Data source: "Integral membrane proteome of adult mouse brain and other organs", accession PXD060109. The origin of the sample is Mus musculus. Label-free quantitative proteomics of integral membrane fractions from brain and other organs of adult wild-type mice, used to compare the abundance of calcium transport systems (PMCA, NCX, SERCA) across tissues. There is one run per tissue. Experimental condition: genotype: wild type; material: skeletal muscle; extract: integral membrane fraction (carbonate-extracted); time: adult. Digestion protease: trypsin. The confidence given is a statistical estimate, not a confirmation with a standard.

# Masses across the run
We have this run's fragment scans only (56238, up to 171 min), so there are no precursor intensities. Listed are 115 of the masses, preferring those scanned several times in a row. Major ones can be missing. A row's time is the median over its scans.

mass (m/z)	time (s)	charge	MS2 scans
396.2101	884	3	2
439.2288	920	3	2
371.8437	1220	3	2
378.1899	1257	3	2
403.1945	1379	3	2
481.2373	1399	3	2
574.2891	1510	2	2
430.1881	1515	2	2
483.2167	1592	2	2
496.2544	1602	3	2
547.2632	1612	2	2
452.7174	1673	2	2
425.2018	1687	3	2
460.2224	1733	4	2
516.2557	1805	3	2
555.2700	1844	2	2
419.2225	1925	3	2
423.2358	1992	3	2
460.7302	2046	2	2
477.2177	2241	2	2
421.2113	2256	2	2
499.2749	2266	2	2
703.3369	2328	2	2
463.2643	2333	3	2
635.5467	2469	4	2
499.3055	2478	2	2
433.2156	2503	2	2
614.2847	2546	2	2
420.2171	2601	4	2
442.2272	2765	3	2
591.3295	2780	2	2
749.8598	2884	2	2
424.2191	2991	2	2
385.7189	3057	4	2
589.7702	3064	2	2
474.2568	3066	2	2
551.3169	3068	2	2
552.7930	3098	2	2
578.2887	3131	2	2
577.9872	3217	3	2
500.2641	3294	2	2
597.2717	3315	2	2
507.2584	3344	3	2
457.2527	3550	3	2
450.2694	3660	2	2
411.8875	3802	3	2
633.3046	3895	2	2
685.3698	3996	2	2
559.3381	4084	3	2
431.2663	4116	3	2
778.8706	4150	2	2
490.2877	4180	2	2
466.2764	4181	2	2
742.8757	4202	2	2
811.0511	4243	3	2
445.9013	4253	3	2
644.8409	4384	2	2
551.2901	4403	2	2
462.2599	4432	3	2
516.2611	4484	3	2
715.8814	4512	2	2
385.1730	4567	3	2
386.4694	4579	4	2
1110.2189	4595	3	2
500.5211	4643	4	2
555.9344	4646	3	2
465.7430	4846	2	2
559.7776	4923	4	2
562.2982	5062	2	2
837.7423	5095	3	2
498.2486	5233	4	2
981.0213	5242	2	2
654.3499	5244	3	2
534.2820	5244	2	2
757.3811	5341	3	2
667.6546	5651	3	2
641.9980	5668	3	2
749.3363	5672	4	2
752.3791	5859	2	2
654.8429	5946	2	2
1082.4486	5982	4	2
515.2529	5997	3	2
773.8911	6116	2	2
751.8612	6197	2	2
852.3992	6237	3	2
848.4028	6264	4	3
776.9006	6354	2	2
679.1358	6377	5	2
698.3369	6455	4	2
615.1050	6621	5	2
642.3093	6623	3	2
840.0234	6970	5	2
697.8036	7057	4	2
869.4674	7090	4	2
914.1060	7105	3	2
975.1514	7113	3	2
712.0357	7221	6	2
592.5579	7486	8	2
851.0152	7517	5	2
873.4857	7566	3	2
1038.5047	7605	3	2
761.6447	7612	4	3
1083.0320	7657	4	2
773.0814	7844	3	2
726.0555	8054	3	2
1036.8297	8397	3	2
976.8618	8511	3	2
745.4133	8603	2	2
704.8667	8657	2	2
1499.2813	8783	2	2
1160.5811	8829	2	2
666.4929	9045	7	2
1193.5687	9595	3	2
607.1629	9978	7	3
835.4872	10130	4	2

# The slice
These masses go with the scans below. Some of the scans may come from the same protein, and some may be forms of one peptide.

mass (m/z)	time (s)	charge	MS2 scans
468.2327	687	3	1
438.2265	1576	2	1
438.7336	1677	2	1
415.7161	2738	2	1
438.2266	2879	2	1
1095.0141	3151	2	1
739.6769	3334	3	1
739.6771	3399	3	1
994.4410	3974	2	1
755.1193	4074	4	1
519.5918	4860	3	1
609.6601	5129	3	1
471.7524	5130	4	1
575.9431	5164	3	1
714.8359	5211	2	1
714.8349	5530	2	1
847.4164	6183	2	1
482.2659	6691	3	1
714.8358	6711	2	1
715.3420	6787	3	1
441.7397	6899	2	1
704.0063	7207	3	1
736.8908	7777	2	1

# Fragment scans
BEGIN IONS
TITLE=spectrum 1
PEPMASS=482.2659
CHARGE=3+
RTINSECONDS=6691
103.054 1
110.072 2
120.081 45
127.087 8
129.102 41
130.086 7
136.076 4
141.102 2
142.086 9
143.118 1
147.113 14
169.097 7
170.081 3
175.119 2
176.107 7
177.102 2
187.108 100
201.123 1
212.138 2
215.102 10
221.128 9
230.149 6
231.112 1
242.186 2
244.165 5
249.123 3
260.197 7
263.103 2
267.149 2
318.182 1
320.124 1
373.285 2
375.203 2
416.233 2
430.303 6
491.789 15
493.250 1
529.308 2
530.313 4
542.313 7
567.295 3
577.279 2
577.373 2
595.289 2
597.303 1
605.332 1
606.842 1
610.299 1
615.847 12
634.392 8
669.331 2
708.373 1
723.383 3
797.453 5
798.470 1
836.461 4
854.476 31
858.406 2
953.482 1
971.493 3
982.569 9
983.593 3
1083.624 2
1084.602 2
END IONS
Ion assignments: 120.081 [immonium F]; 129.102 [y1-H2O]; 130.086 [y1-NH3]; 136.076 [immonium Y]; 147.113 [y1]; 187.108 [a2]; 212.138 [internal-TK-H2O]; 215.102 [b2]; 221.128 [internal-FT-CO]; 230.149 [internal-TK]; 231.112 [internal-FT-H2O]; 242.186 [y2-H2O]; 249.123 [internal-FT]; 260.197 [y2]; 318.182 [internal-FGL]; 373.285 [y3]; 375.203 [internal-GFGL]; 430.303 [y4]; 491.789 [y9 2+]; 542.313 [y10 2+]; 577.373 [y5]; 606.842 [y11-H2O 2+]; 615.847 [y11 2+]; 634.392 [y6]; 797.453 [y7]; 854.476 [y8]; 982.569 [y9]; 1083.624 [y10]
Best hit: DVFTKGYGFGLIK
ID confidence: 99%

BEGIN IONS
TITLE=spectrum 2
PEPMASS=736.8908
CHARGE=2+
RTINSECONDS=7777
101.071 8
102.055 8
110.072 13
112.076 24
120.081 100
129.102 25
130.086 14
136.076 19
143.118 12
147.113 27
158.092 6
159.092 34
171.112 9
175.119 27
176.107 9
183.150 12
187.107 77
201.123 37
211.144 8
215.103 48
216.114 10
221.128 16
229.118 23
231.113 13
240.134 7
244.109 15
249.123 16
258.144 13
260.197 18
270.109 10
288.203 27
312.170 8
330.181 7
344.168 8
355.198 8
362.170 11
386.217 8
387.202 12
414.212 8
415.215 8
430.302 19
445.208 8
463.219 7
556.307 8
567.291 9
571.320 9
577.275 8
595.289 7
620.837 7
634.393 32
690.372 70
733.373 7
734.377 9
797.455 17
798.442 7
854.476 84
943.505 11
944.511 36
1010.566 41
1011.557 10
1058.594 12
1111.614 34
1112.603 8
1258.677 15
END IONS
Compared with scan 1, the neutral mass is about 27.99 Da heavier. The peaks in common include that scan's b2, y1, y2, y4, y6, y7 and y8. Moved by the same mass, divided by the ion's charge: that scan's y9 to 1010.566, y10 to 1111.614, y10 2+ to 556.307.
Ion assignments: 120.081 [immonium F]; 129.102 [y1-H2O]; 130.086 [y1-NH3]; 136.076 [immonium Y]; 143.118 [internal-GL-CO]; 147.113 [y1]; 171.112 [internal-GL]; 187.107 [a2]; 215.103 [b2]; 221.128 [internal-FT-CO]; 231.113 [internal-FT-H2O]; 240.134 [internal-TK[Formyl]-H2O]; 249.123 [internal-FT]; 258.144 [internal-TK[Formyl]]; 260.197 [y2]; 362.170 [b3]; 430.302 [y4]; 445.208 [b4-H2O]; 463.219 [b4]; 556.307 [y10 2+]; 620.837 [y11-H2O 2+]; 634.393 [y6]; 797.455 [y7]; 854.476 [y8]; 1010.566 [y9]; 1111.614 [y10]; 1258.677 [y11]
Best hit: DVFTK[Formyl]GYGFGLIK
ID confidence: 90%

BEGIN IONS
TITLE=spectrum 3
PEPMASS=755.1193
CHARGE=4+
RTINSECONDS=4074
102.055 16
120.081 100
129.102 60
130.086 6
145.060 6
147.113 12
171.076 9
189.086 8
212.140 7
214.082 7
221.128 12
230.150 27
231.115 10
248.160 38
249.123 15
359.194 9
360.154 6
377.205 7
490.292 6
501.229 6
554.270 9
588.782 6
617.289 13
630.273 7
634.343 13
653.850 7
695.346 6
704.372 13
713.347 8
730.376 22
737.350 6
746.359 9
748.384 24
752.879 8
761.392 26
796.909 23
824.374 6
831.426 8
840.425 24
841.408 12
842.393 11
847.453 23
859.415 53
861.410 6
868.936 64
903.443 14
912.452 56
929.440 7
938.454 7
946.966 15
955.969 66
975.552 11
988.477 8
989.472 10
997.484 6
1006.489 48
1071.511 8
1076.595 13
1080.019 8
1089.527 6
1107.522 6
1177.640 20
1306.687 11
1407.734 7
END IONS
Ion assignments: 102.055 [immonium E]; 120.081 [immonium F]; 129.102 [y1-H2O]; 130.086 [y1-NH3]; 145.060 [internal-SG]; 147.113 [y1]; 171.076 [internal-TS-H2O]; 189.086 [internal-TS]; 212.140 [b2-H2O]; 221.128 [internal-FT-CO]; 230.150 [b2]; 231.115 [internal-FT-H2O]; 248.160 [y2]; 249.123 [internal-FT]; 359.194 [y3-H2O]; 377.205 [y3]; 490.292 [y4]; 554.270 [b10 2+]; 588.782 [b11-H2O 2+]; 617.289 [b6]; 634.343 [y6]; 653.850 [y12 2+]; 704.372 [y13 2+]; 713.347 [b7-NH3]; 730.376 [b7]; 748.384 [y7]; 752.879 [y14-NH3 2+]; 761.392 [y14 2+]; 796.909 [y15 2+]; 831.426 [y16-H2O 2+]; 840.425 [y16 2+]; 841.408 [b8-H2O]; 842.393 [b8-NH3]; 847.453 [y8]; 859.415 [b8]; 868.936 [y17 2+]; 903.443 [y18-H2O 2+]; 912.452 [y18 2+]; 946.966 [y19-H2O 2+]; 955.969 [y19 2+]; 975.552 [y9]; 988.477 [b9-H2O]; 989.472 [b9-H2O M+1]; 997.484 [y20-H2O 2+]; 1006.489 [b9]; 1071.511 [y21-NH3 2+]; 1076.595 [y10]; 1080.019 [y21 2+]; 1089.527 [b10-H2O]; 1107.522 [b10]; 1177.640 [y11]; 1306.687 [y12]; 1407.734 [y13]
Best hit: TKSENGLEFTSSGSANTETTKVNGSLETK
ID confidence: 99%

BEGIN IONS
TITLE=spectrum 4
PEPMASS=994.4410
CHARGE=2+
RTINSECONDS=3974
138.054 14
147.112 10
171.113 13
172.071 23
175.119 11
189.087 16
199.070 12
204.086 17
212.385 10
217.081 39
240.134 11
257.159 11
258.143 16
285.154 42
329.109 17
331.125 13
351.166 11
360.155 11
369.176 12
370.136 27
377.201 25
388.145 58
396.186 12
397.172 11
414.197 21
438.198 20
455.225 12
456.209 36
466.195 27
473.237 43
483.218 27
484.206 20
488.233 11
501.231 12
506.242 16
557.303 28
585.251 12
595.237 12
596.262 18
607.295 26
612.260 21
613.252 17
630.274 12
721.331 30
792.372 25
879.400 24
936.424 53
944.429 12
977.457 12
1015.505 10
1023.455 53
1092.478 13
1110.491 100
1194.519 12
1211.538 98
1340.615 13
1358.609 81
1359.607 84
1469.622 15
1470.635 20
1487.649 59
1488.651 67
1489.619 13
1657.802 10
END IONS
Ion assignments: 147.112 [y1]; 171.113 [internal-GL]; 172.071 [internal-NG]; 189.087 [a2]; 199.070 [b2-H2O]; 217.081 [b2]; 258.143 [y2-H2O]; 285.154 [internal-NGL]; 331.125 [b3]; 370.136 [b4-H2O]; 377.201 [y3]; 388.145 [b4]; 414.197 [internal-ENGL]; 473.237 [a5]; 483.218 [b5-H2O]; 484.206 [b5-NH3]; 488.233 [y4-H2O]; 501.231 [b5]; 506.242 [y4]; 607.295 [y5]; 612.260 [b6-H2O]; 613.252 [b6-NH3]; 630.274 [b6]; 721.331 [y6]; 792.372 [y7]; 879.400 [y8]; 936.424 [y9]; 1023.455 [y10]; 1092.478 [y11-H2O]; 1110.491 [y11]; 1194.519 [y12-NH3]; 1211.538 [y12]; 1358.609 [y13]; 1359.607 [y13 M+1]; 1469.622 [y14-H2O]; 1470.635 [y14-NH3]; 1487.649 [y14]; 1488.651 [y14 M+1]
Best hit: SENGLEFTSSGSANTETT[Formyl]K
ID confidence: 60%
Competing matches: SENGLEFTSSGSANTET[Formyl]TK - 25%
These differ only in where the modification sits.

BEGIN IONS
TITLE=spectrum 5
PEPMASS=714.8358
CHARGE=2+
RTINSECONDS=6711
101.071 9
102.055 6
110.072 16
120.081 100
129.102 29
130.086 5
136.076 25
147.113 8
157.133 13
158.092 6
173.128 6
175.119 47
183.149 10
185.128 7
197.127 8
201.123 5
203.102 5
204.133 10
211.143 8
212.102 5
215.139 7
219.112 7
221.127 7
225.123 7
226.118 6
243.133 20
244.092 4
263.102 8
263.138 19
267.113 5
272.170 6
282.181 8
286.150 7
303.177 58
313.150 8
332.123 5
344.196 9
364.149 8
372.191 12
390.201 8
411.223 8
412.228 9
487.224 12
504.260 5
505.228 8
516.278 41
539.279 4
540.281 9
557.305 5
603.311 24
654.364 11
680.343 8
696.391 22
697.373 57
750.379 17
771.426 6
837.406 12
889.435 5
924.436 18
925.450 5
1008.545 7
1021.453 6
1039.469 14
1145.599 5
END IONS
Ion assignments: 120.081 [immonium F]; 129.102 [y1-H2O]; 130.086 [y1-NH3]; 147.113 [y1]; 204.133 [y2]; 215.139 [a2]; 225.123 [b2-H2O]; 243.133 [b2]; 313.150 [internal-PNT]; 364.149 [internal-TFD]; 372.191 [b3-H2O]; 390.201 [b3]; 487.224 [b4-H2O]; 505.228 [b4]; 516.278 [y5]; 603.311 [y6]; 750.379 [y7]; 837.406 [y8]; 924.436 [y9]; 1021.453 [y10-H2O]; 1039.469 [y10]
Best hit: [Formyl]-LTFDSSFSPNTGK
ID confidence: 80%
Competing matches: LT[Formyl]FDSSFSPNTGK - 10%
These differ only in where the modification sits.

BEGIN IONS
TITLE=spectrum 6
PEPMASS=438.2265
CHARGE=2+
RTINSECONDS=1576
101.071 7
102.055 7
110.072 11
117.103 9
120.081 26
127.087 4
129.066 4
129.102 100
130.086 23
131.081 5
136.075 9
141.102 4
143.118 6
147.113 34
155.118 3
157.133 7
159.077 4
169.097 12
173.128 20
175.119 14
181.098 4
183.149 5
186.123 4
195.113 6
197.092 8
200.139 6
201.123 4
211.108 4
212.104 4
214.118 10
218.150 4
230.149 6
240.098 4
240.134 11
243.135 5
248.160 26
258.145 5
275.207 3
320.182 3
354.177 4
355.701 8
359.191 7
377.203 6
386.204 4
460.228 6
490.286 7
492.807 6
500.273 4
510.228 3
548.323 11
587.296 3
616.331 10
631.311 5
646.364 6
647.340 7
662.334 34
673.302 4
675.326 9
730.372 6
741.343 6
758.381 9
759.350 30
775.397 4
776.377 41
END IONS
Compared with scan 3, the neutral mass is about 2142.01 Da lighter. Recurring here: that scan's y1, y2, y3 and y4.
Ion assignments: 102.055 [immonium E]; 129.102 [y1-H2O]; 130.086 [y1-NH3]; 147.113 [y1]; 186.123 [a2]; 197.092 [b2-NH3]; 214.118 [b2]; 230.149 [y2-H2O]; 248.160 [y2]; 359.191 [y3-H2O]; 377.203 [y3]; 490.286 [y4]; 662.334 [y6]; 759.350 [y7-NH3]; 776.377 [y7]
Best hit: VNGS[Formyl]LETK
ID confidence: 90%

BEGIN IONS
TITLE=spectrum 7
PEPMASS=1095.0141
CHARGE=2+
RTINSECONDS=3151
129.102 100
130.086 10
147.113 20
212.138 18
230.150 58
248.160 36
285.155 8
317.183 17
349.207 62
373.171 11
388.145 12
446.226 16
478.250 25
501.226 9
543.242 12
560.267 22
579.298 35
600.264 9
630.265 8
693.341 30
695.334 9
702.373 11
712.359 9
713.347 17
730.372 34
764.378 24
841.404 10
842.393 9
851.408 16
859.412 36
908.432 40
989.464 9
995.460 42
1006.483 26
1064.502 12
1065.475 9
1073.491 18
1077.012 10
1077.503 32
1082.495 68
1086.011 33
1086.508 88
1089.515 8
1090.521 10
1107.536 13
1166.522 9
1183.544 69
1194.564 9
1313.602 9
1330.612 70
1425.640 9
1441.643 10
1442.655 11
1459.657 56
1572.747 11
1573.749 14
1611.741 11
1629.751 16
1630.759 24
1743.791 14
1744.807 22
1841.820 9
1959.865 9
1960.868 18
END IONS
Against scan 3, the neutral mass is about 828.43 Da lighter. Recurring here: that scan's b2, b7, b8, b9, b10, y1 and y2. Moved by the same mass: scan 3's y11 to 349.207 (y3 here), y12 to 478.250 (y4 here), y13 to 579.298 (y5 here).
Ion assignments: 129.102 [y1-H2O]; 130.086 [y1-NH3]; 147.113 [y1]; 212.138 [b2-H2O]; 230.150 [b2]; 248.160 [y2]; 285.155 [internal-NGL]; 317.183 [b3]; 349.207 [y3]; 388.145 [internal-SENG]; 446.226 [b4]; 478.250 [y4]; 543.242 [b5-NH3]; 560.267 [b5]; 579.298 [y5]; 600.264 [b6-NH3]; 693.341 [y6]; 702.373 [a7]; 712.359 [b7-H2O]; 713.347 [b7-NH3]; 730.372 [b7]; 764.378 [y7]; 841.404 [b8-H2O]; 842.393 [b8-NH3]; 851.408 [y8]; 859.412 [b8]; 908.432 [y9]; 989.464 [b9-NH3]; 995.460 [y10]; 1006.483 [b9]; 1065.475 [y11-NH3]; 1082.495 [y11]; 1086.011 [precursor-H2O 2+]; 1086.508 [precursor-NH3 2+]; 1089.515 [b10-H2O]; 1090.521 [b10-H2O M+1]; 1107.536 [b10]; 1166.522 [y12-NH3]; 1183.544 [y12]; 1194.564 [b11]; 1330.612 [y13]; 1425.640 [b14]; 1441.643 [y14-H2O]; 1442.655 [y14-H2O M+1]; 1459.657 [y14]; 1572.747 [y15]; 1573.749 [y15 M+1]; 1611.741 [y16-H2O]; 1629.751 [y16]; 1630.759 [y16 M+1]; 1743.791 [y17]; 1744.807 [y17 M+1]; 1959.865 [y19]; 1960.868 [y19 M+1]
Best hit: TKSENGLEFTSSGSANTETTK
ID confidence: 99%

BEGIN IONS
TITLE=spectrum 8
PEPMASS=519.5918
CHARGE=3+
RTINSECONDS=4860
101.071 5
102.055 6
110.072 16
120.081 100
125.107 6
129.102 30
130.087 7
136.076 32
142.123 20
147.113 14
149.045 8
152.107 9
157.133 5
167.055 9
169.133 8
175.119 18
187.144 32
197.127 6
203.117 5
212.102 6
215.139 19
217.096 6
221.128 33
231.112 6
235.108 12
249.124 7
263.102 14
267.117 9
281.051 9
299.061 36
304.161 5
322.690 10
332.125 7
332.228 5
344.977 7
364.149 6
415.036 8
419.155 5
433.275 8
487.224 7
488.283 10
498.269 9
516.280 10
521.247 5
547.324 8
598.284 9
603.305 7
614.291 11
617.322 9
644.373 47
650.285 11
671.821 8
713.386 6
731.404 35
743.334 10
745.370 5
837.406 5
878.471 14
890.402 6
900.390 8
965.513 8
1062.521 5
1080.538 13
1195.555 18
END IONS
Ion assignments: 120.081 [immonium F]; 129.102 [y1-H2O]; 130.087 [y1-NH3]; 147.113 [y1]; 187.144 [a2]; 197.127 [b2-H2O]; 212.102 [internal-PN]; 215.139 [b2]; 217.096 [internal-SF-H2O]; 221.128 [internal-TF-CO]; 231.112 [internal-TF-H2O]; 235.108 [internal-SF]; 249.124 [internal-TF]; 263.102 [internal-FD]; 322.690 [y6 2+]; 332.228 [y3]; 364.149 [internal-TFD]; 433.275 [y4]; 498.269 [internal-PNTGK]; 547.324 [y5]; 598.284 [y11 2+]; 644.373 [y6]; 671.821 [y12 2+]; 713.386 [y7-H2O]; 731.404 [y7]; 878.471 [y8]; 965.513 [y9]; 1062.521 [y10-H2O]; 1080.538 [y10]; 1195.555 [y11]
Best hit: LTFDS[Formyl]SFSPNTGKK
ID confidence: 70%
Competing matches: LTFDSS[Formyl]FSPNTGKK - 20%
These differ only in where the modification sits.

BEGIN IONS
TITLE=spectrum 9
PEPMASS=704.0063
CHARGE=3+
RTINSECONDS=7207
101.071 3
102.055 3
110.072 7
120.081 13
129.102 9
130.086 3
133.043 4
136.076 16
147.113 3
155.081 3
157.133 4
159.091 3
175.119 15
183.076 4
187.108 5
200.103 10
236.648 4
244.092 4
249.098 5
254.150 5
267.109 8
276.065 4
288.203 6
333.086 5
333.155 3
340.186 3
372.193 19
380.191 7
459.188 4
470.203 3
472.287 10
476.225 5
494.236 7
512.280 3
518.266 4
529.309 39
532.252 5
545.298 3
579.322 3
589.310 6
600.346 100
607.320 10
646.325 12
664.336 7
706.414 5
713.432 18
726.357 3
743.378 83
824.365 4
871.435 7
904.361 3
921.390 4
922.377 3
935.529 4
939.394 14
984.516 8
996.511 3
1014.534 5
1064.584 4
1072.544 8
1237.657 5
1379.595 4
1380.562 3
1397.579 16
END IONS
Ion assignments: 102.055 [a1]; 110.072 [immonium H]; 120.081 [immonium F]; 133.043 [immonium C(cam)]; 155.081 [internal-GP]; 175.119 [y1]; 236.648 [y4 2+]; 249.098 [b2-H2O]; 267.109 [b2]; 276.065 [internal-C[Carbamidomethyl]D]; 288.203 [y2]; 333.086 [internal-GC[Carbamidomethyl]D]; 380.191 [b3]; 459.188 [internal-VDFD[Dehydrated]]; 470.203 [b8 2+]; 472.287 [y4]; 476.225 [b4-H2O]; 494.236 [b4]; 512.280 [y5-NH3]; 529.309 [y5]; 579.322 [a5]; 589.310 [b5-H2O]; 600.346 [y6]; 607.320 [b5]; 646.325 [b6-H2O]; 664.336 [b6]; 713.432 [y7]; 824.365 [b7]; 921.390 [b8-H2O]; 922.377 [b8-NH3]; 939.394 [b8]; 1072.544 [y10]; 1380.562 [b12-NH3]; 1397.579 [b12]
Best hit: EHINLGC[Carbamidomethyl]DVDFD[Dehydrated]IAGPSIR
ID confidence: 45%
Competing matches: EHINLGC[Carbamidomethyl]DVD[Dehydrated]FDIAGPSIR - 45%
These differ only in where the modification sits.

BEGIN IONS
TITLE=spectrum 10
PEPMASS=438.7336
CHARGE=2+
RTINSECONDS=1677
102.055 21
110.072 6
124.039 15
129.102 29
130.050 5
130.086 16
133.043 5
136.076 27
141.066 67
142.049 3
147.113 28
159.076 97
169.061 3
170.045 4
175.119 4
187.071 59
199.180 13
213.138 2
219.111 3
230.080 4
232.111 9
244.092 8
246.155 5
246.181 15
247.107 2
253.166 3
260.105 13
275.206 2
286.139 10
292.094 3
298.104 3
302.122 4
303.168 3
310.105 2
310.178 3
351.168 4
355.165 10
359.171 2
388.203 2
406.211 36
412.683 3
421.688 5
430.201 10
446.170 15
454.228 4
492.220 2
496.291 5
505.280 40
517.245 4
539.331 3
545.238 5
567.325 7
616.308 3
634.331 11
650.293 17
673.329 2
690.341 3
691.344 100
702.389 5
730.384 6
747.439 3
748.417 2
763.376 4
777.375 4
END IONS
Ion assignments: 129.102 [y1-H2O]; 130.086 [y1-NH3]; 133.043 [immonium C(cam)]; 147.113 [y1]; 244.092 [b2]; 246.181 [y2]; 355.165 [b3-NH3]; 388.203 [y3-H2O]; 406.211 [y3]; 454.228 [b4-NH3]; 505.280 [y4]; 730.384 [y6-H2O]
Best hit: QDKVC[Carbamidomethyl]VK
ID confidence: 98%

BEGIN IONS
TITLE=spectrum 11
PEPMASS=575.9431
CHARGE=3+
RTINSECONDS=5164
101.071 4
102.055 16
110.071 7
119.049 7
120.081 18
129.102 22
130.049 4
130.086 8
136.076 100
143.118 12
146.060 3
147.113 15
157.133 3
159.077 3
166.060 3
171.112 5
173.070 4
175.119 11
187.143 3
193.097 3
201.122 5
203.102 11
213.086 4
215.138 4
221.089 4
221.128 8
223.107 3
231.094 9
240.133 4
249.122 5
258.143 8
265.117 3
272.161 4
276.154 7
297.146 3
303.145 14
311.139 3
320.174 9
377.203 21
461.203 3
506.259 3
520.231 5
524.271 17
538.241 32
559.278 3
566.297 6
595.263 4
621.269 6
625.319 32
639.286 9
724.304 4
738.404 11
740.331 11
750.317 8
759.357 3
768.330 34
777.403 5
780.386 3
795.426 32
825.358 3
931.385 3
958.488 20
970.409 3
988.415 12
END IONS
Ion assignments: 102.055 [immonium E]; 120.081 [immonium F]; 129.102 [y1-H2O]; 130.086 [y1-NH3]; 136.076 [immonium Y]; 143.118 [internal-GL-CO]; 147.113 [y1]; 171.112 [internal-GL]; 187.143 [internal-LT-CO]; 215.138 [internal-LT]; 221.128 [internal-TF-CO]; 249.122 [internal-TF]; 258.143 [y2-H2O]; 272.161 [internal-GLT]; 276.154 [y2]; 303.145 [b2-NH3]; 311.139 [b4-H2O 2+]; 320.174 [b2]; 377.203 [y3]; 506.259 [y4-H2O]; 520.231 [b3-H2O]; 524.271 [y4]; 538.241 [b3]; 625.319 [y5]; 639.286 [b4]; 738.404 [y6]; 740.331 [a5]; 750.317 [b5-H2O]; 768.330 [b5]; 795.426 [y7]; 958.488 [y8]; 970.409 [b7-H2O]; 988.415 [b7]
Best hit: YRW[Dioxidation]TEYGLTFTEK
ID confidence: 90%

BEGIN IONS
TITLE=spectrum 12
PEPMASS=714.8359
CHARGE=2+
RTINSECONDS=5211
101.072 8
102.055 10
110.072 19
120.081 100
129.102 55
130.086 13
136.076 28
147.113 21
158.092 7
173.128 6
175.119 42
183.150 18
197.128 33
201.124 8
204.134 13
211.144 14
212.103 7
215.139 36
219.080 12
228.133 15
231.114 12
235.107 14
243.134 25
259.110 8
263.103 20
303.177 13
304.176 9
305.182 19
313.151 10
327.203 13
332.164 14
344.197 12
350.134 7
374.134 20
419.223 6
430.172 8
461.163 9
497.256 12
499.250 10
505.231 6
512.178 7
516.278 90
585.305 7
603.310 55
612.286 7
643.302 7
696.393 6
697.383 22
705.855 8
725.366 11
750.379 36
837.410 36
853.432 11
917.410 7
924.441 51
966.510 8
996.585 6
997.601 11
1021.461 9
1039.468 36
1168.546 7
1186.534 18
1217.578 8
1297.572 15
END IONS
Ion assignments: 120.081 [immonium F]; 129.102 [y1-H2O]; 130.086 [y1-NH3]; 147.113 [y1]; 204.134 [y2]; 212.103 [internal-PN]; 215.139 [a2]; 235.107 [internal-SF]; 243.134 [b2]; 263.103 [internal-FD]; 305.182 [y3]; 313.151 [internal-PNT]; 350.134 [internal-FDS]; 419.223 [y4]; 499.250 [y5-NH3]; 505.231 [b4]; 516.278 [y5]; 585.305 [y6-H2O]; 603.310 [y6]; 750.379 [y7]; 837.410 [y8]; 924.441 [y9]; 1021.461 [y10-H2O]; 1039.468 [y10]; 1186.534 [y11]
Best hit: [Formyl]-LTFDSSFSPNTGK
ID confidence: 80%
Competing matches: LT[Formyl]FDSSFSPNTGK - 10%
These differ only in where the modification sits.

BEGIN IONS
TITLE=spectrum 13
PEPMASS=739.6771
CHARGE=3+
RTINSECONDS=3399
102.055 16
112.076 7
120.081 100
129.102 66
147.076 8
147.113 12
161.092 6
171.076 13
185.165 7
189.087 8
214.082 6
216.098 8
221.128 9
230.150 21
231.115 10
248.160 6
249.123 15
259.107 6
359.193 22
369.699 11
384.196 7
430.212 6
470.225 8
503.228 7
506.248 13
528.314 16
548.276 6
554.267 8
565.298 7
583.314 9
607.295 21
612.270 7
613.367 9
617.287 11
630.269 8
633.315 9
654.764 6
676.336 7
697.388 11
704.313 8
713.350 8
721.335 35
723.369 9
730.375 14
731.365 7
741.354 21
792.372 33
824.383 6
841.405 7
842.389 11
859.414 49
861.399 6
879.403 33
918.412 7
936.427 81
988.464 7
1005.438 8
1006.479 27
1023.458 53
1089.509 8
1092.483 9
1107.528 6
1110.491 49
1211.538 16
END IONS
Against scan 7, the neutral mass is about 28.00 Da heavier. Shared peaks include that scan's b2, b7, b8, b9, b10, y1 and y2. Moved by the same mass: that scan's y4 to 506.248, y5 to 607.295, y6 to 721.335, y7 to 792.372, y8 to 879.403.
Ion assignments: 102.055 [immonium E]; 120.081 [immonium F]; 129.102 [y1-H2O]; 147.113 [y1]; 161.092 [internal-TS-CO]; 171.076 [internal-TS-H2O]; 189.087 [internal-TS]; 216.098 [internal-NT]; 221.128 [internal-FT-CO]; 230.150 [b2]; 248.160 [y2]; 249.123 [internal-FT]; 359.193 [y3-H2O]; 430.212 [b8 2+]; 503.228 [y10-H2O 2+]; 506.248 [y4]; 554.267 [b10 2+]; 607.295 [y5]; 617.287 [b6]; 704.313 [y6-NH3]; 713.350 [b7-NH3]; 721.335 [y6]; 730.375 [b7]; 792.372 [y7]; 841.405 [b8-H2O]; 842.389 [b8-NH3]; 859.414 [b8]; 861.399 [y8-H2O]; 879.403 [y8]; 918.412 [y9-H2O]; 936.427 [y9]; 988.464 [b9-H2O]; 1006.479 [b9]; 1023.458 [y10]; 1092.483 [y11-H2O]; 1107.528 [b10]; 1110.491 [y11]; 1211.538 [y12]
Best hit: TKSENGLEFTSSGSANTET[Formyl]TK
ID confidence: 80%
Competing matches: TKSENGLEFTSSGSANTETT[Formyl]K - 5%
These differ only in where the modification sits.

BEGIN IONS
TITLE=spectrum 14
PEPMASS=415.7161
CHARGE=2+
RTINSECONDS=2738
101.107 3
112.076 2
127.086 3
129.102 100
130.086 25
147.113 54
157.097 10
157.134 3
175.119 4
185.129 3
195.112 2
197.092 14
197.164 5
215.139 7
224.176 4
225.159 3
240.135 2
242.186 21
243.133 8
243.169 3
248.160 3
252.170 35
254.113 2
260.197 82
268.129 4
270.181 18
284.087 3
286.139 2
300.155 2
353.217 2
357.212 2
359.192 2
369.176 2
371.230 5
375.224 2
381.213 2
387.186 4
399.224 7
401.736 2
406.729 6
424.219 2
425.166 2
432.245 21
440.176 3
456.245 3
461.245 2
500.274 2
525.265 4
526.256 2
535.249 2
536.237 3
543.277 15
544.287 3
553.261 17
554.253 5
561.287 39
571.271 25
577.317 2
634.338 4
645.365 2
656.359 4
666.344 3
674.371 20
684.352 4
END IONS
Ion assignments: 101.107 [immonium K]; 129.102 [y1-H2O]; 130.086 [y1-NH3]; 147.113 [y1]; 197.092 [b2]; 248.160 [y2]; 254.113 [b3]; 359.192 [y3-H2O]; 577.317 [y5]; 634.338 [y6]
Best hit: VN[Ammonia-loss]GSLETK
ID confidence: 30%

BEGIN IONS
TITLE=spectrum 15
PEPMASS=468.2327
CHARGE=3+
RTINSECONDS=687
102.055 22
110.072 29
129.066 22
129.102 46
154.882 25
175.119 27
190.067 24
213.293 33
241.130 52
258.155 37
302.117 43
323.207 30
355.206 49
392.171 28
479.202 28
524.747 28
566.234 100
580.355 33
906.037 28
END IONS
Ion assignments: 102.055 [immonium E]; 175.119 [y1]; 241.130 [b2-NH3]; 258.155 [b2]; 323.207 [internal-PPK]; 355.206 [b3]; 392.171 [y3]; 479.202 [y4]; 524.747 [y9 2+]; 566.234 [y5]; 580.355 [b5]
Best hit: TRPPKEQSSGC[Carbamidomethyl]R
ID confidence: 99%

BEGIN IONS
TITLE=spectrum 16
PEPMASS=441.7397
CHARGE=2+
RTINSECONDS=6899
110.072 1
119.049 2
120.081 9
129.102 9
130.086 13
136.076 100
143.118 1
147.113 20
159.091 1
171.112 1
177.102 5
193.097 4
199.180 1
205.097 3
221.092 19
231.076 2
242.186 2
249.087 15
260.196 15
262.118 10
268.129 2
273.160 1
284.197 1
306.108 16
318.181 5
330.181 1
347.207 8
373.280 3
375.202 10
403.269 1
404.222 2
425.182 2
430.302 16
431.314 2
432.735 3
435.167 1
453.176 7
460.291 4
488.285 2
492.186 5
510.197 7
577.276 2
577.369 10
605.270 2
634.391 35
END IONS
Against scan 2, this peptide measures about 590.30 Da lighter. The peaks in common include that scan's y1, y2, y4 and y6.
Ion assignments: 120.081 [immonium F]; 129.102 [y1-H2O]; 130.086 [y1-NH3]; 136.076 [immonium Y]; 143.118 [internal-GL-CO]; 147.113 [y1]; 171.112 [internal-GL]; 177.102 [internal-GF-CO]; 205.097 [internal-GF]; 221.092 [a2]; 231.076 [b2-H2O]; 242.186 [y2-H2O]; 249.087 [b2]; 260.196 [y2]; 262.118 [internal-GFG]; 284.197 [internal-GLI]; 306.108 [b3]; 318.181 [internal-FGL]; 373.280 [y3]; 375.202 [internal-GFGL]; 425.182 [a4]; 430.302 [y4]; 432.735 [precursor-H2O 2+]; 435.167 [b4-H2O]; 453.176 [b4]; 492.186 [b5-H2O]; 510.197 [b5]; 577.369 [y5]; 605.270 [b6-H2O]; 634.391 [y6]
Best hit: [Formyl]-GYGFGLIK
ID confidence: 80%

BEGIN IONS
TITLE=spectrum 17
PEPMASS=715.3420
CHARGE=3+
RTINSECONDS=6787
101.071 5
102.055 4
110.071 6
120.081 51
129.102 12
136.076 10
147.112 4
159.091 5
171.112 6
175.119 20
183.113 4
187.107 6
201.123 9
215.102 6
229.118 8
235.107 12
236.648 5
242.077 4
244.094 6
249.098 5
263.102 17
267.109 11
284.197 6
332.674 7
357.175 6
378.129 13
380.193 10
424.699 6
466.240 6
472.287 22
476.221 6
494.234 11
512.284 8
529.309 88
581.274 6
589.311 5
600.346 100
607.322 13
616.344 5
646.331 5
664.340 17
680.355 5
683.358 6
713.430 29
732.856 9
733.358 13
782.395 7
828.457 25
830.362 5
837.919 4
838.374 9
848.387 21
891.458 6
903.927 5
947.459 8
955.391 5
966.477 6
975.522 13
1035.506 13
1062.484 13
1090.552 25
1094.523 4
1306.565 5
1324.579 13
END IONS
Ion assignments: -
Best hit: no reliable match

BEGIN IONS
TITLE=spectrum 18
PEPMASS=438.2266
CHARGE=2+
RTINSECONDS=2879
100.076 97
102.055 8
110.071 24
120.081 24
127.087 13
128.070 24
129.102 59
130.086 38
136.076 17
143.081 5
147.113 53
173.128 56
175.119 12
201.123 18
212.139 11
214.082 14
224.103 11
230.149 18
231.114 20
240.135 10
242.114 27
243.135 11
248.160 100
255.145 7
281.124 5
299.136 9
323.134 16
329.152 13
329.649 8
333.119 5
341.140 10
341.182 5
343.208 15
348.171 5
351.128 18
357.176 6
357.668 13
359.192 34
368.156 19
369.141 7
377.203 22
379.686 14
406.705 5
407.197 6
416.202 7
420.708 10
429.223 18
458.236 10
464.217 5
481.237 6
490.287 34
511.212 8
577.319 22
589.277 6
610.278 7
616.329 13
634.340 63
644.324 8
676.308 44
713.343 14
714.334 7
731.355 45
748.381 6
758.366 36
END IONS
Same precursor as scan 6, but 22 min later. A modification may sit on another residue here, which would move the fragments between the two sites. Recurring here: scan 6's y1, y2, y3 and y4.
Ion assignments: 100.076 [a1]; 102.055 [immonium E]; 128.070 [b1]; 129.102 [y1-H2O]; 130.086 [y1-NH3]; 147.113 [y1]; 173.128 [internal-SL-CO]; 201.123 [internal-SL]; 224.103 [b2-H2O]; 230.149 [y2-H2O]; 242.114 [b2]; 243.135 [internal-LE]; 248.160 [y2]; 281.124 [b3-H2O]; 299.136 [b3]; 359.192 [y3-H2O]; 368.156 [b4-H2O]; 369.141 [b4-NH3]; 377.203 [y3]; 429.223 [precursor-H2O 2+]; 481.237 [b5-H2O]; 490.287 [y4]; 577.319 [y5]; 610.278 [b6-H2O]; 616.329 [y6-H2O]; 634.340 [y6]; 731.355 [y7-NH3]; 748.381 [y7]
Best hit: [Formyl]-VNGSLETK
ID confidence: 90%

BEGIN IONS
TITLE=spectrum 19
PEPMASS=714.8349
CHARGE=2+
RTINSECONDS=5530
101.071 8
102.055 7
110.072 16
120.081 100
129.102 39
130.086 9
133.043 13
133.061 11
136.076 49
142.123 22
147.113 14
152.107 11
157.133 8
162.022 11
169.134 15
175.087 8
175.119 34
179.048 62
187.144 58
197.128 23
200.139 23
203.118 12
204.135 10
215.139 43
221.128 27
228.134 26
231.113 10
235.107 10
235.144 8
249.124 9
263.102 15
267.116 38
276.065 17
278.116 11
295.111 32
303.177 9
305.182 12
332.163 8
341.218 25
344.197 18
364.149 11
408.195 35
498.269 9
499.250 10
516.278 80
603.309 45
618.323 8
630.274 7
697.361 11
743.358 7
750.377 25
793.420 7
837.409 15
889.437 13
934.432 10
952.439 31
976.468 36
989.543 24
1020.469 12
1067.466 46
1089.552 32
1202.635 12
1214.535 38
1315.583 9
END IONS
Ion assignments: 120.081 [immonium F]; 129.102 [y1-H2O]; 130.086 [y1-NH3]; 147.113 [y1]; 187.144 [a2]; 197.128 [b2-H2O]; 204.135 [y2]; 215.139 [b2]; 221.128 [internal-TF-CO]; 231.113 [internal-TF-H2O]; 235.107 [internal-SF]; 249.124 [internal-TF]; 263.102 [internal-FD]; 305.182 [y3]; 332.163 [internal-FSP]; 344.197 [b3-H2O]; 364.149 [internal-TFD]; 498.269 [y5-H2O]; 499.250 [y5-NH3]; 516.278 [y5]; 603.309 [y6]; 750.377 [y7]; 837.409 [y8]; 934.432 [y9-H2O]; 952.439 [y9]; 1067.466 [y10]; 1214.535 [y11]; 1315.583 [y12]
Best hit: LTFDS[Formyl]SFSPNTGK
ID confidence: 90%

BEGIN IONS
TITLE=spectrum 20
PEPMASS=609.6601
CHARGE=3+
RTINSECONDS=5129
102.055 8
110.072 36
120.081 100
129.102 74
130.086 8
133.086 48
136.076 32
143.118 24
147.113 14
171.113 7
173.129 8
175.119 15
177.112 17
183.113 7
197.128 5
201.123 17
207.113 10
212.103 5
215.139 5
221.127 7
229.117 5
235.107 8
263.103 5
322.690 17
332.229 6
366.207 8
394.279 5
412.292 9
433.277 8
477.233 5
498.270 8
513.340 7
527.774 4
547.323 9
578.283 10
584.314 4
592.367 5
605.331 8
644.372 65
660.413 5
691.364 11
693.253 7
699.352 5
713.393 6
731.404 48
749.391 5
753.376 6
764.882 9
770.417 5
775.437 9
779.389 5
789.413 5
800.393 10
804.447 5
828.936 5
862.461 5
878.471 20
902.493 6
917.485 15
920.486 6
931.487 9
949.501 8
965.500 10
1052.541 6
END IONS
Ion assignments: 120.081 [immonium F]; 129.102 [y1-H2O]; 130.086 [y1-NH3]; 143.118 [a2]; 147.113 [y1]; 171.113 [b2]; 197.128 [internal-LT-H2O]; 207.113 [internal-SF-CO]; 212.103 [internal-PN]; 215.139 [internal-LT]; 235.107 [internal-SF]; 263.103 [internal-FD]; 322.690 [y6 2+]; 332.229 [y3]; 366.207 [y7 2+]; 394.279 [b4-H2O]; 412.292 [b4]; 433.277 [y4]; 477.233 [internal-LTFD]; 498.270 [internal-PNTGK]; 513.340 [b5]; 547.323 [y5]; 644.372 [y6]; 660.413 [b6]; 713.393 [y7-H2O]; 731.404 [y7]; 764.882 [y14 2+]; 775.437 [b7]; 828.936 [y15 2+]; 862.461 [b8]; 878.471 [y8]; 931.487 [b9-H2O]; 949.501 [b9]; 965.500 [y9]; 1052.541 [y10]
Best hit: GLKLTFDSSFSPNTGKK
ID confidence: 99%

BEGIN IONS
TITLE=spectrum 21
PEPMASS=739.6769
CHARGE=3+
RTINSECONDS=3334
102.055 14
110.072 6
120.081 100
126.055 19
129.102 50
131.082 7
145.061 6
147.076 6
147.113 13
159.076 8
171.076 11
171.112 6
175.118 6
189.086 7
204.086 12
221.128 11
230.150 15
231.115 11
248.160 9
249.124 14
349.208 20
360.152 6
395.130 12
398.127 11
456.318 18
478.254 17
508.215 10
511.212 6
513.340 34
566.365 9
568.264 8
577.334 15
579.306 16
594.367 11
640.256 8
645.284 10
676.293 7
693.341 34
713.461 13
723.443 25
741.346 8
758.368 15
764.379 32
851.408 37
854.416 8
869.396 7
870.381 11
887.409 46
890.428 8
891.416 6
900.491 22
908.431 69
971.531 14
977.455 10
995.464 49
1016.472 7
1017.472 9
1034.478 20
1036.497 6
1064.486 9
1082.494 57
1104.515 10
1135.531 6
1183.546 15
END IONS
Against scan 7, the neutral mass is about 28.00 Da heavier. Recurring here: scan 7's y4, y6, y7, y8, y9, y10, y11 and y12. Shifted by that mass: that scan's b7 to 758.368, b8 to 887.409, b9 to 1034.478, b10 to 1135.531.
Ion assignments: 102.055 [immonium E]; 120.081 [immonium F]; 129.102 [y1-H2O]; 131.082 [internal-SA-CO]; 145.061 [internal-SG]; 147.113 [y1]; 159.076 [internal-SA]; 171.076 [internal-TS-H2O]; 171.112 [internal-GL]; 189.086 [internal-TS]; 221.128 [internal-FT-CO]; 230.150 [b2]; 231.115 [y4-NH3 2+]; 248.160 [y2]; 249.124 [internal-FT]; 349.208 [y3]; 478.254 [y4]; 568.264 [b10 2+]; 645.284 [b6]; 693.341 [y6]; 741.346 [b7-NH3]; 758.368 [b7]; 764.379 [y7]; 851.408 [y8]; 869.396 [b8-H2O]; 870.381 [b17 2+]; 887.409 [b8]; 890.428 [y9-H2O]; 908.431 [y9]; 977.455 [y10-H2O]; 995.464 [y10]; 1016.472 [b9-H2O]; 1034.478 [b9]; 1064.486 [y11-H2O]; 1082.494 [y11]; 1135.531 [b10]; 1183.546 [y12]
Best hit: TKS[Formyl]ENGLEFTSSGSANTETTK
ID confidence: 70%
Competing matches: [Formyl]-TKSENGLEFTSSGSANTETTK - 15%
These differ only in where the modification sits.

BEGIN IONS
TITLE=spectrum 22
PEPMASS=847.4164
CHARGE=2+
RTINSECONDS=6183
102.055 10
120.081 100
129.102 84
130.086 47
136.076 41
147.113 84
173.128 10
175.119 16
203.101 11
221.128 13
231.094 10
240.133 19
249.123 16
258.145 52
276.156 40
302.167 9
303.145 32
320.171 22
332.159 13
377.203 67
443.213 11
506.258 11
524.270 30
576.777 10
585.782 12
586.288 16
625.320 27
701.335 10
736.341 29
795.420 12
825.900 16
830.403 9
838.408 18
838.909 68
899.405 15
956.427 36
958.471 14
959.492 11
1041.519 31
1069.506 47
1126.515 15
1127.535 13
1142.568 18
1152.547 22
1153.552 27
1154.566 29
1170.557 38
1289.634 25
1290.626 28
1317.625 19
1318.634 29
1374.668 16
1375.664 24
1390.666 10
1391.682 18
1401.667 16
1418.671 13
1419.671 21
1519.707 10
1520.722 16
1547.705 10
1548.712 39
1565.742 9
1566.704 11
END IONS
Relative to scan 11, this peptide measures about 31.99 Da lighter. Shared peaks include that scan's b2, y1, y2, y3, y4, y5 and y7. Shifted by that mass: scan 11's b5 to 736.341, b7 to 956.427.
Ion assignments: 102.055 [immonium E]; 120.081 [immonium F]; 129.102 [y1-H2O]; 130.086 [y1-NH3]; 136.076 [immonium Y]; 147.113 [y1]; 221.128 [internal-TF-CO]; 249.123 [internal-TF]; 258.145 [y2-H2O]; 276.156 [y2]; 303.145 [b2-NH3]; 320.171 [b2]; 377.203 [y3]; 506.258 [y4-H2O]; 524.270 [y4]; 576.777 [b9-H2O 2+]; 585.782 [b9 2+]; 586.288 [b9 2+ M+1]; 625.320 [y5]; 701.335 [b11-NH3 2+]; 736.341 [b5]; 795.420 [y7]; 838.408 [precursor-H2O 2+]; 838.909 [precursor-NH3 2+]; 899.405 [b6]; 956.427 [b7]; 1041.519 [a8]; 1069.506 [b8]; 1142.568 [a9]; 1152.547 [b9-H2O]; 1153.552 [b9-H2O M+1]; 1170.557 [b9]; 1289.634 [a10]; 1290.626 [a10 M+1]; 1317.625 [b10]; 1318.634 [b10 M+1]; 1374.668 [y11]; 1375.664 [y11 M+1]; 1418.671 [b11]; 1419.671 [b11 M+1]; 1547.705 [b12]
Best hit: YRWTEYGLTFTEK
ID confidence: 99%

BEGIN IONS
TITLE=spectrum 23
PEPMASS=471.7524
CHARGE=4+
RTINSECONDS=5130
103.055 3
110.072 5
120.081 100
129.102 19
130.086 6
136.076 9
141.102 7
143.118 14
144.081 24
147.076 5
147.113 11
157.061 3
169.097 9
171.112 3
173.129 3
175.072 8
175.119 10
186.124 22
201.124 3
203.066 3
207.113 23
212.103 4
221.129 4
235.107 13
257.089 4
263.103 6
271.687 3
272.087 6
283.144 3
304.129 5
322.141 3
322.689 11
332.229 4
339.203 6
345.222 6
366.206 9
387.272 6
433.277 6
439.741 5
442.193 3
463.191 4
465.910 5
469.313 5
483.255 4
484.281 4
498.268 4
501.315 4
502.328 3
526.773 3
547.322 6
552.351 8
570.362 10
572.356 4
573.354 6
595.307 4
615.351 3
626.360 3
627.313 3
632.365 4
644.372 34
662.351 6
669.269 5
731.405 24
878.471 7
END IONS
Relative to scan 20, the neutral mass is about 57.02 Da heavier. Recurring here: that scan's y3, y4, y5, y6, y6 2+, y7, y7 2+ and y8. Moved by the same mass: that scan's b4 to 469.313, b5 to 570.362.
Ion assignments: 120.081 [immonium F]; 129.102 [y1-H2O]; 130.086 [y1-NH3]; 143.118 [a2]; 147.076 [internal-SS-CO]; 147.113 [y1]; 157.061 [internal-SS-H2O]; 171.112 [b2]; 175.072 [internal-SS]; 186.124 [internal-GK]; 203.066 [internal-DS]; 207.113 [internal-SF-CO]; 212.103 [internal-PN]; 235.107 [internal-SF]; 263.103 [internal-FD]; 304.129 [internal-SSF-H2O]; 322.141 [internal-SSF]; 322.689 [y6 2+]; 332.229 [y3]; 339.203 [b3-NH3]; 366.206 [y7 2+]; 433.277 [y4]; 439.741 [y8 2+]; 469.313 [b4]; 483.255 [y9 2+]; 498.268 [internal-PNTGK]; 526.773 [y10 2+]; 547.322 [y5]; 552.351 [b5-H2O]; 570.362 [b5]; 626.360 [y6-H2O]; 644.372 [y6]; 731.405 [y7]; 878.471 [y8]
Best hit: GLK[Carbamidomethyl]LTFDSSFSPNTGKK
ID confidence: 60%
Competing matches: [Carbamidomethyl]-GLKLTFDSSFSPNTGKK - 10%
These differ only in where the modification sits.

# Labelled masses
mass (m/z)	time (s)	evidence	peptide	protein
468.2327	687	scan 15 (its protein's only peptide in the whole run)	TRPPKEQSSGC[Carbamidomethyl]R	Lmo7 (rests on one peptide)
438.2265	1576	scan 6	VNGS[Formyl]LETK	Vdac1
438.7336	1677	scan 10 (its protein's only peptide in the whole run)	QDKVC[Carbamidomethyl]VK	Myo1b (rests on one peptide)
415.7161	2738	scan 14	VN[Ammonia-loss]GSLETK (only a guess)	Vdac1, if the peptide is right
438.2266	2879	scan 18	[Formyl]-VNGSLETK	Vdac1
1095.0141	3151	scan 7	TKSENGLEFTSSGSANTETTK	Vdac1
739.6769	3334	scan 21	TKS[Formyl]ENGLEFTSSGSANTETTK (uncertain)	Vdac1, if the peptide is right
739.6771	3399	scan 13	TKSENGLEFTSSGSANTET[Formyl]TK (site uncertain)	Vdac1
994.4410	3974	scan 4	SENGLEFTSSGSANTETT[Formyl]K (site uncertain)	Vdac1
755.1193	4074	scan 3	TKSENGLEFTSSGSANTETTKVNGSLETK	Vdac1
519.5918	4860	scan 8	LTFDS[Formyl]SFSPNTGKK (site uncertain)	Vdac1
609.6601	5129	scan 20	GLKLTFDSSFSPNTGKK	Vdac1
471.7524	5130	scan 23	GLK[Carbamidomethyl]LTFDSSFSPNTGKK (uncertain)	Vdac1, if the peptide is right
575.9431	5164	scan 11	YRW[Dioxidation]TEYGLTFTEK	Vdac1
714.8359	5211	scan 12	[Formyl]-LTFDSSFSPNTGK (site uncertain)	Vdac1
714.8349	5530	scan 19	LTFDS[Formyl]SFSPNTGK	Vdac1
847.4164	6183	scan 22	YRWTEYGLTFTEK	Vdac1
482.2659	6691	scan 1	DVFTKGYGFGLIK	Vdac1
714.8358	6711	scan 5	[Formyl]-LTFDSSFSPNTGK (site uncertain)	Vdac1
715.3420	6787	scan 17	unassigned	-
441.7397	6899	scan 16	[Formyl]-GYGFGLIK (uncertain)	Vdac1, if the peptide is right
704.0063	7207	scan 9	EHINLGC[Carbamidomethyl]DVDFD[Dehydrated]IAGPSIR (site uncertain)	Vdac1
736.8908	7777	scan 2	DVFTK[Formyl]GYGFGLIK	Vdac1

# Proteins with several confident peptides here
- Scans 1, 2, 3, 4, 5, 6, 7, 8, 9, 11, 12, 13, 18, 19, 20 and 22: 10 peptides of Non-selective voltage-gated ion channel VDAC1 (Vdac1, Q60932). These scans cover residues 29-41, 46-87, 107-123 and 134-152 of its 296 residues. Scans 14, 16, 21 and 23 may belong here too.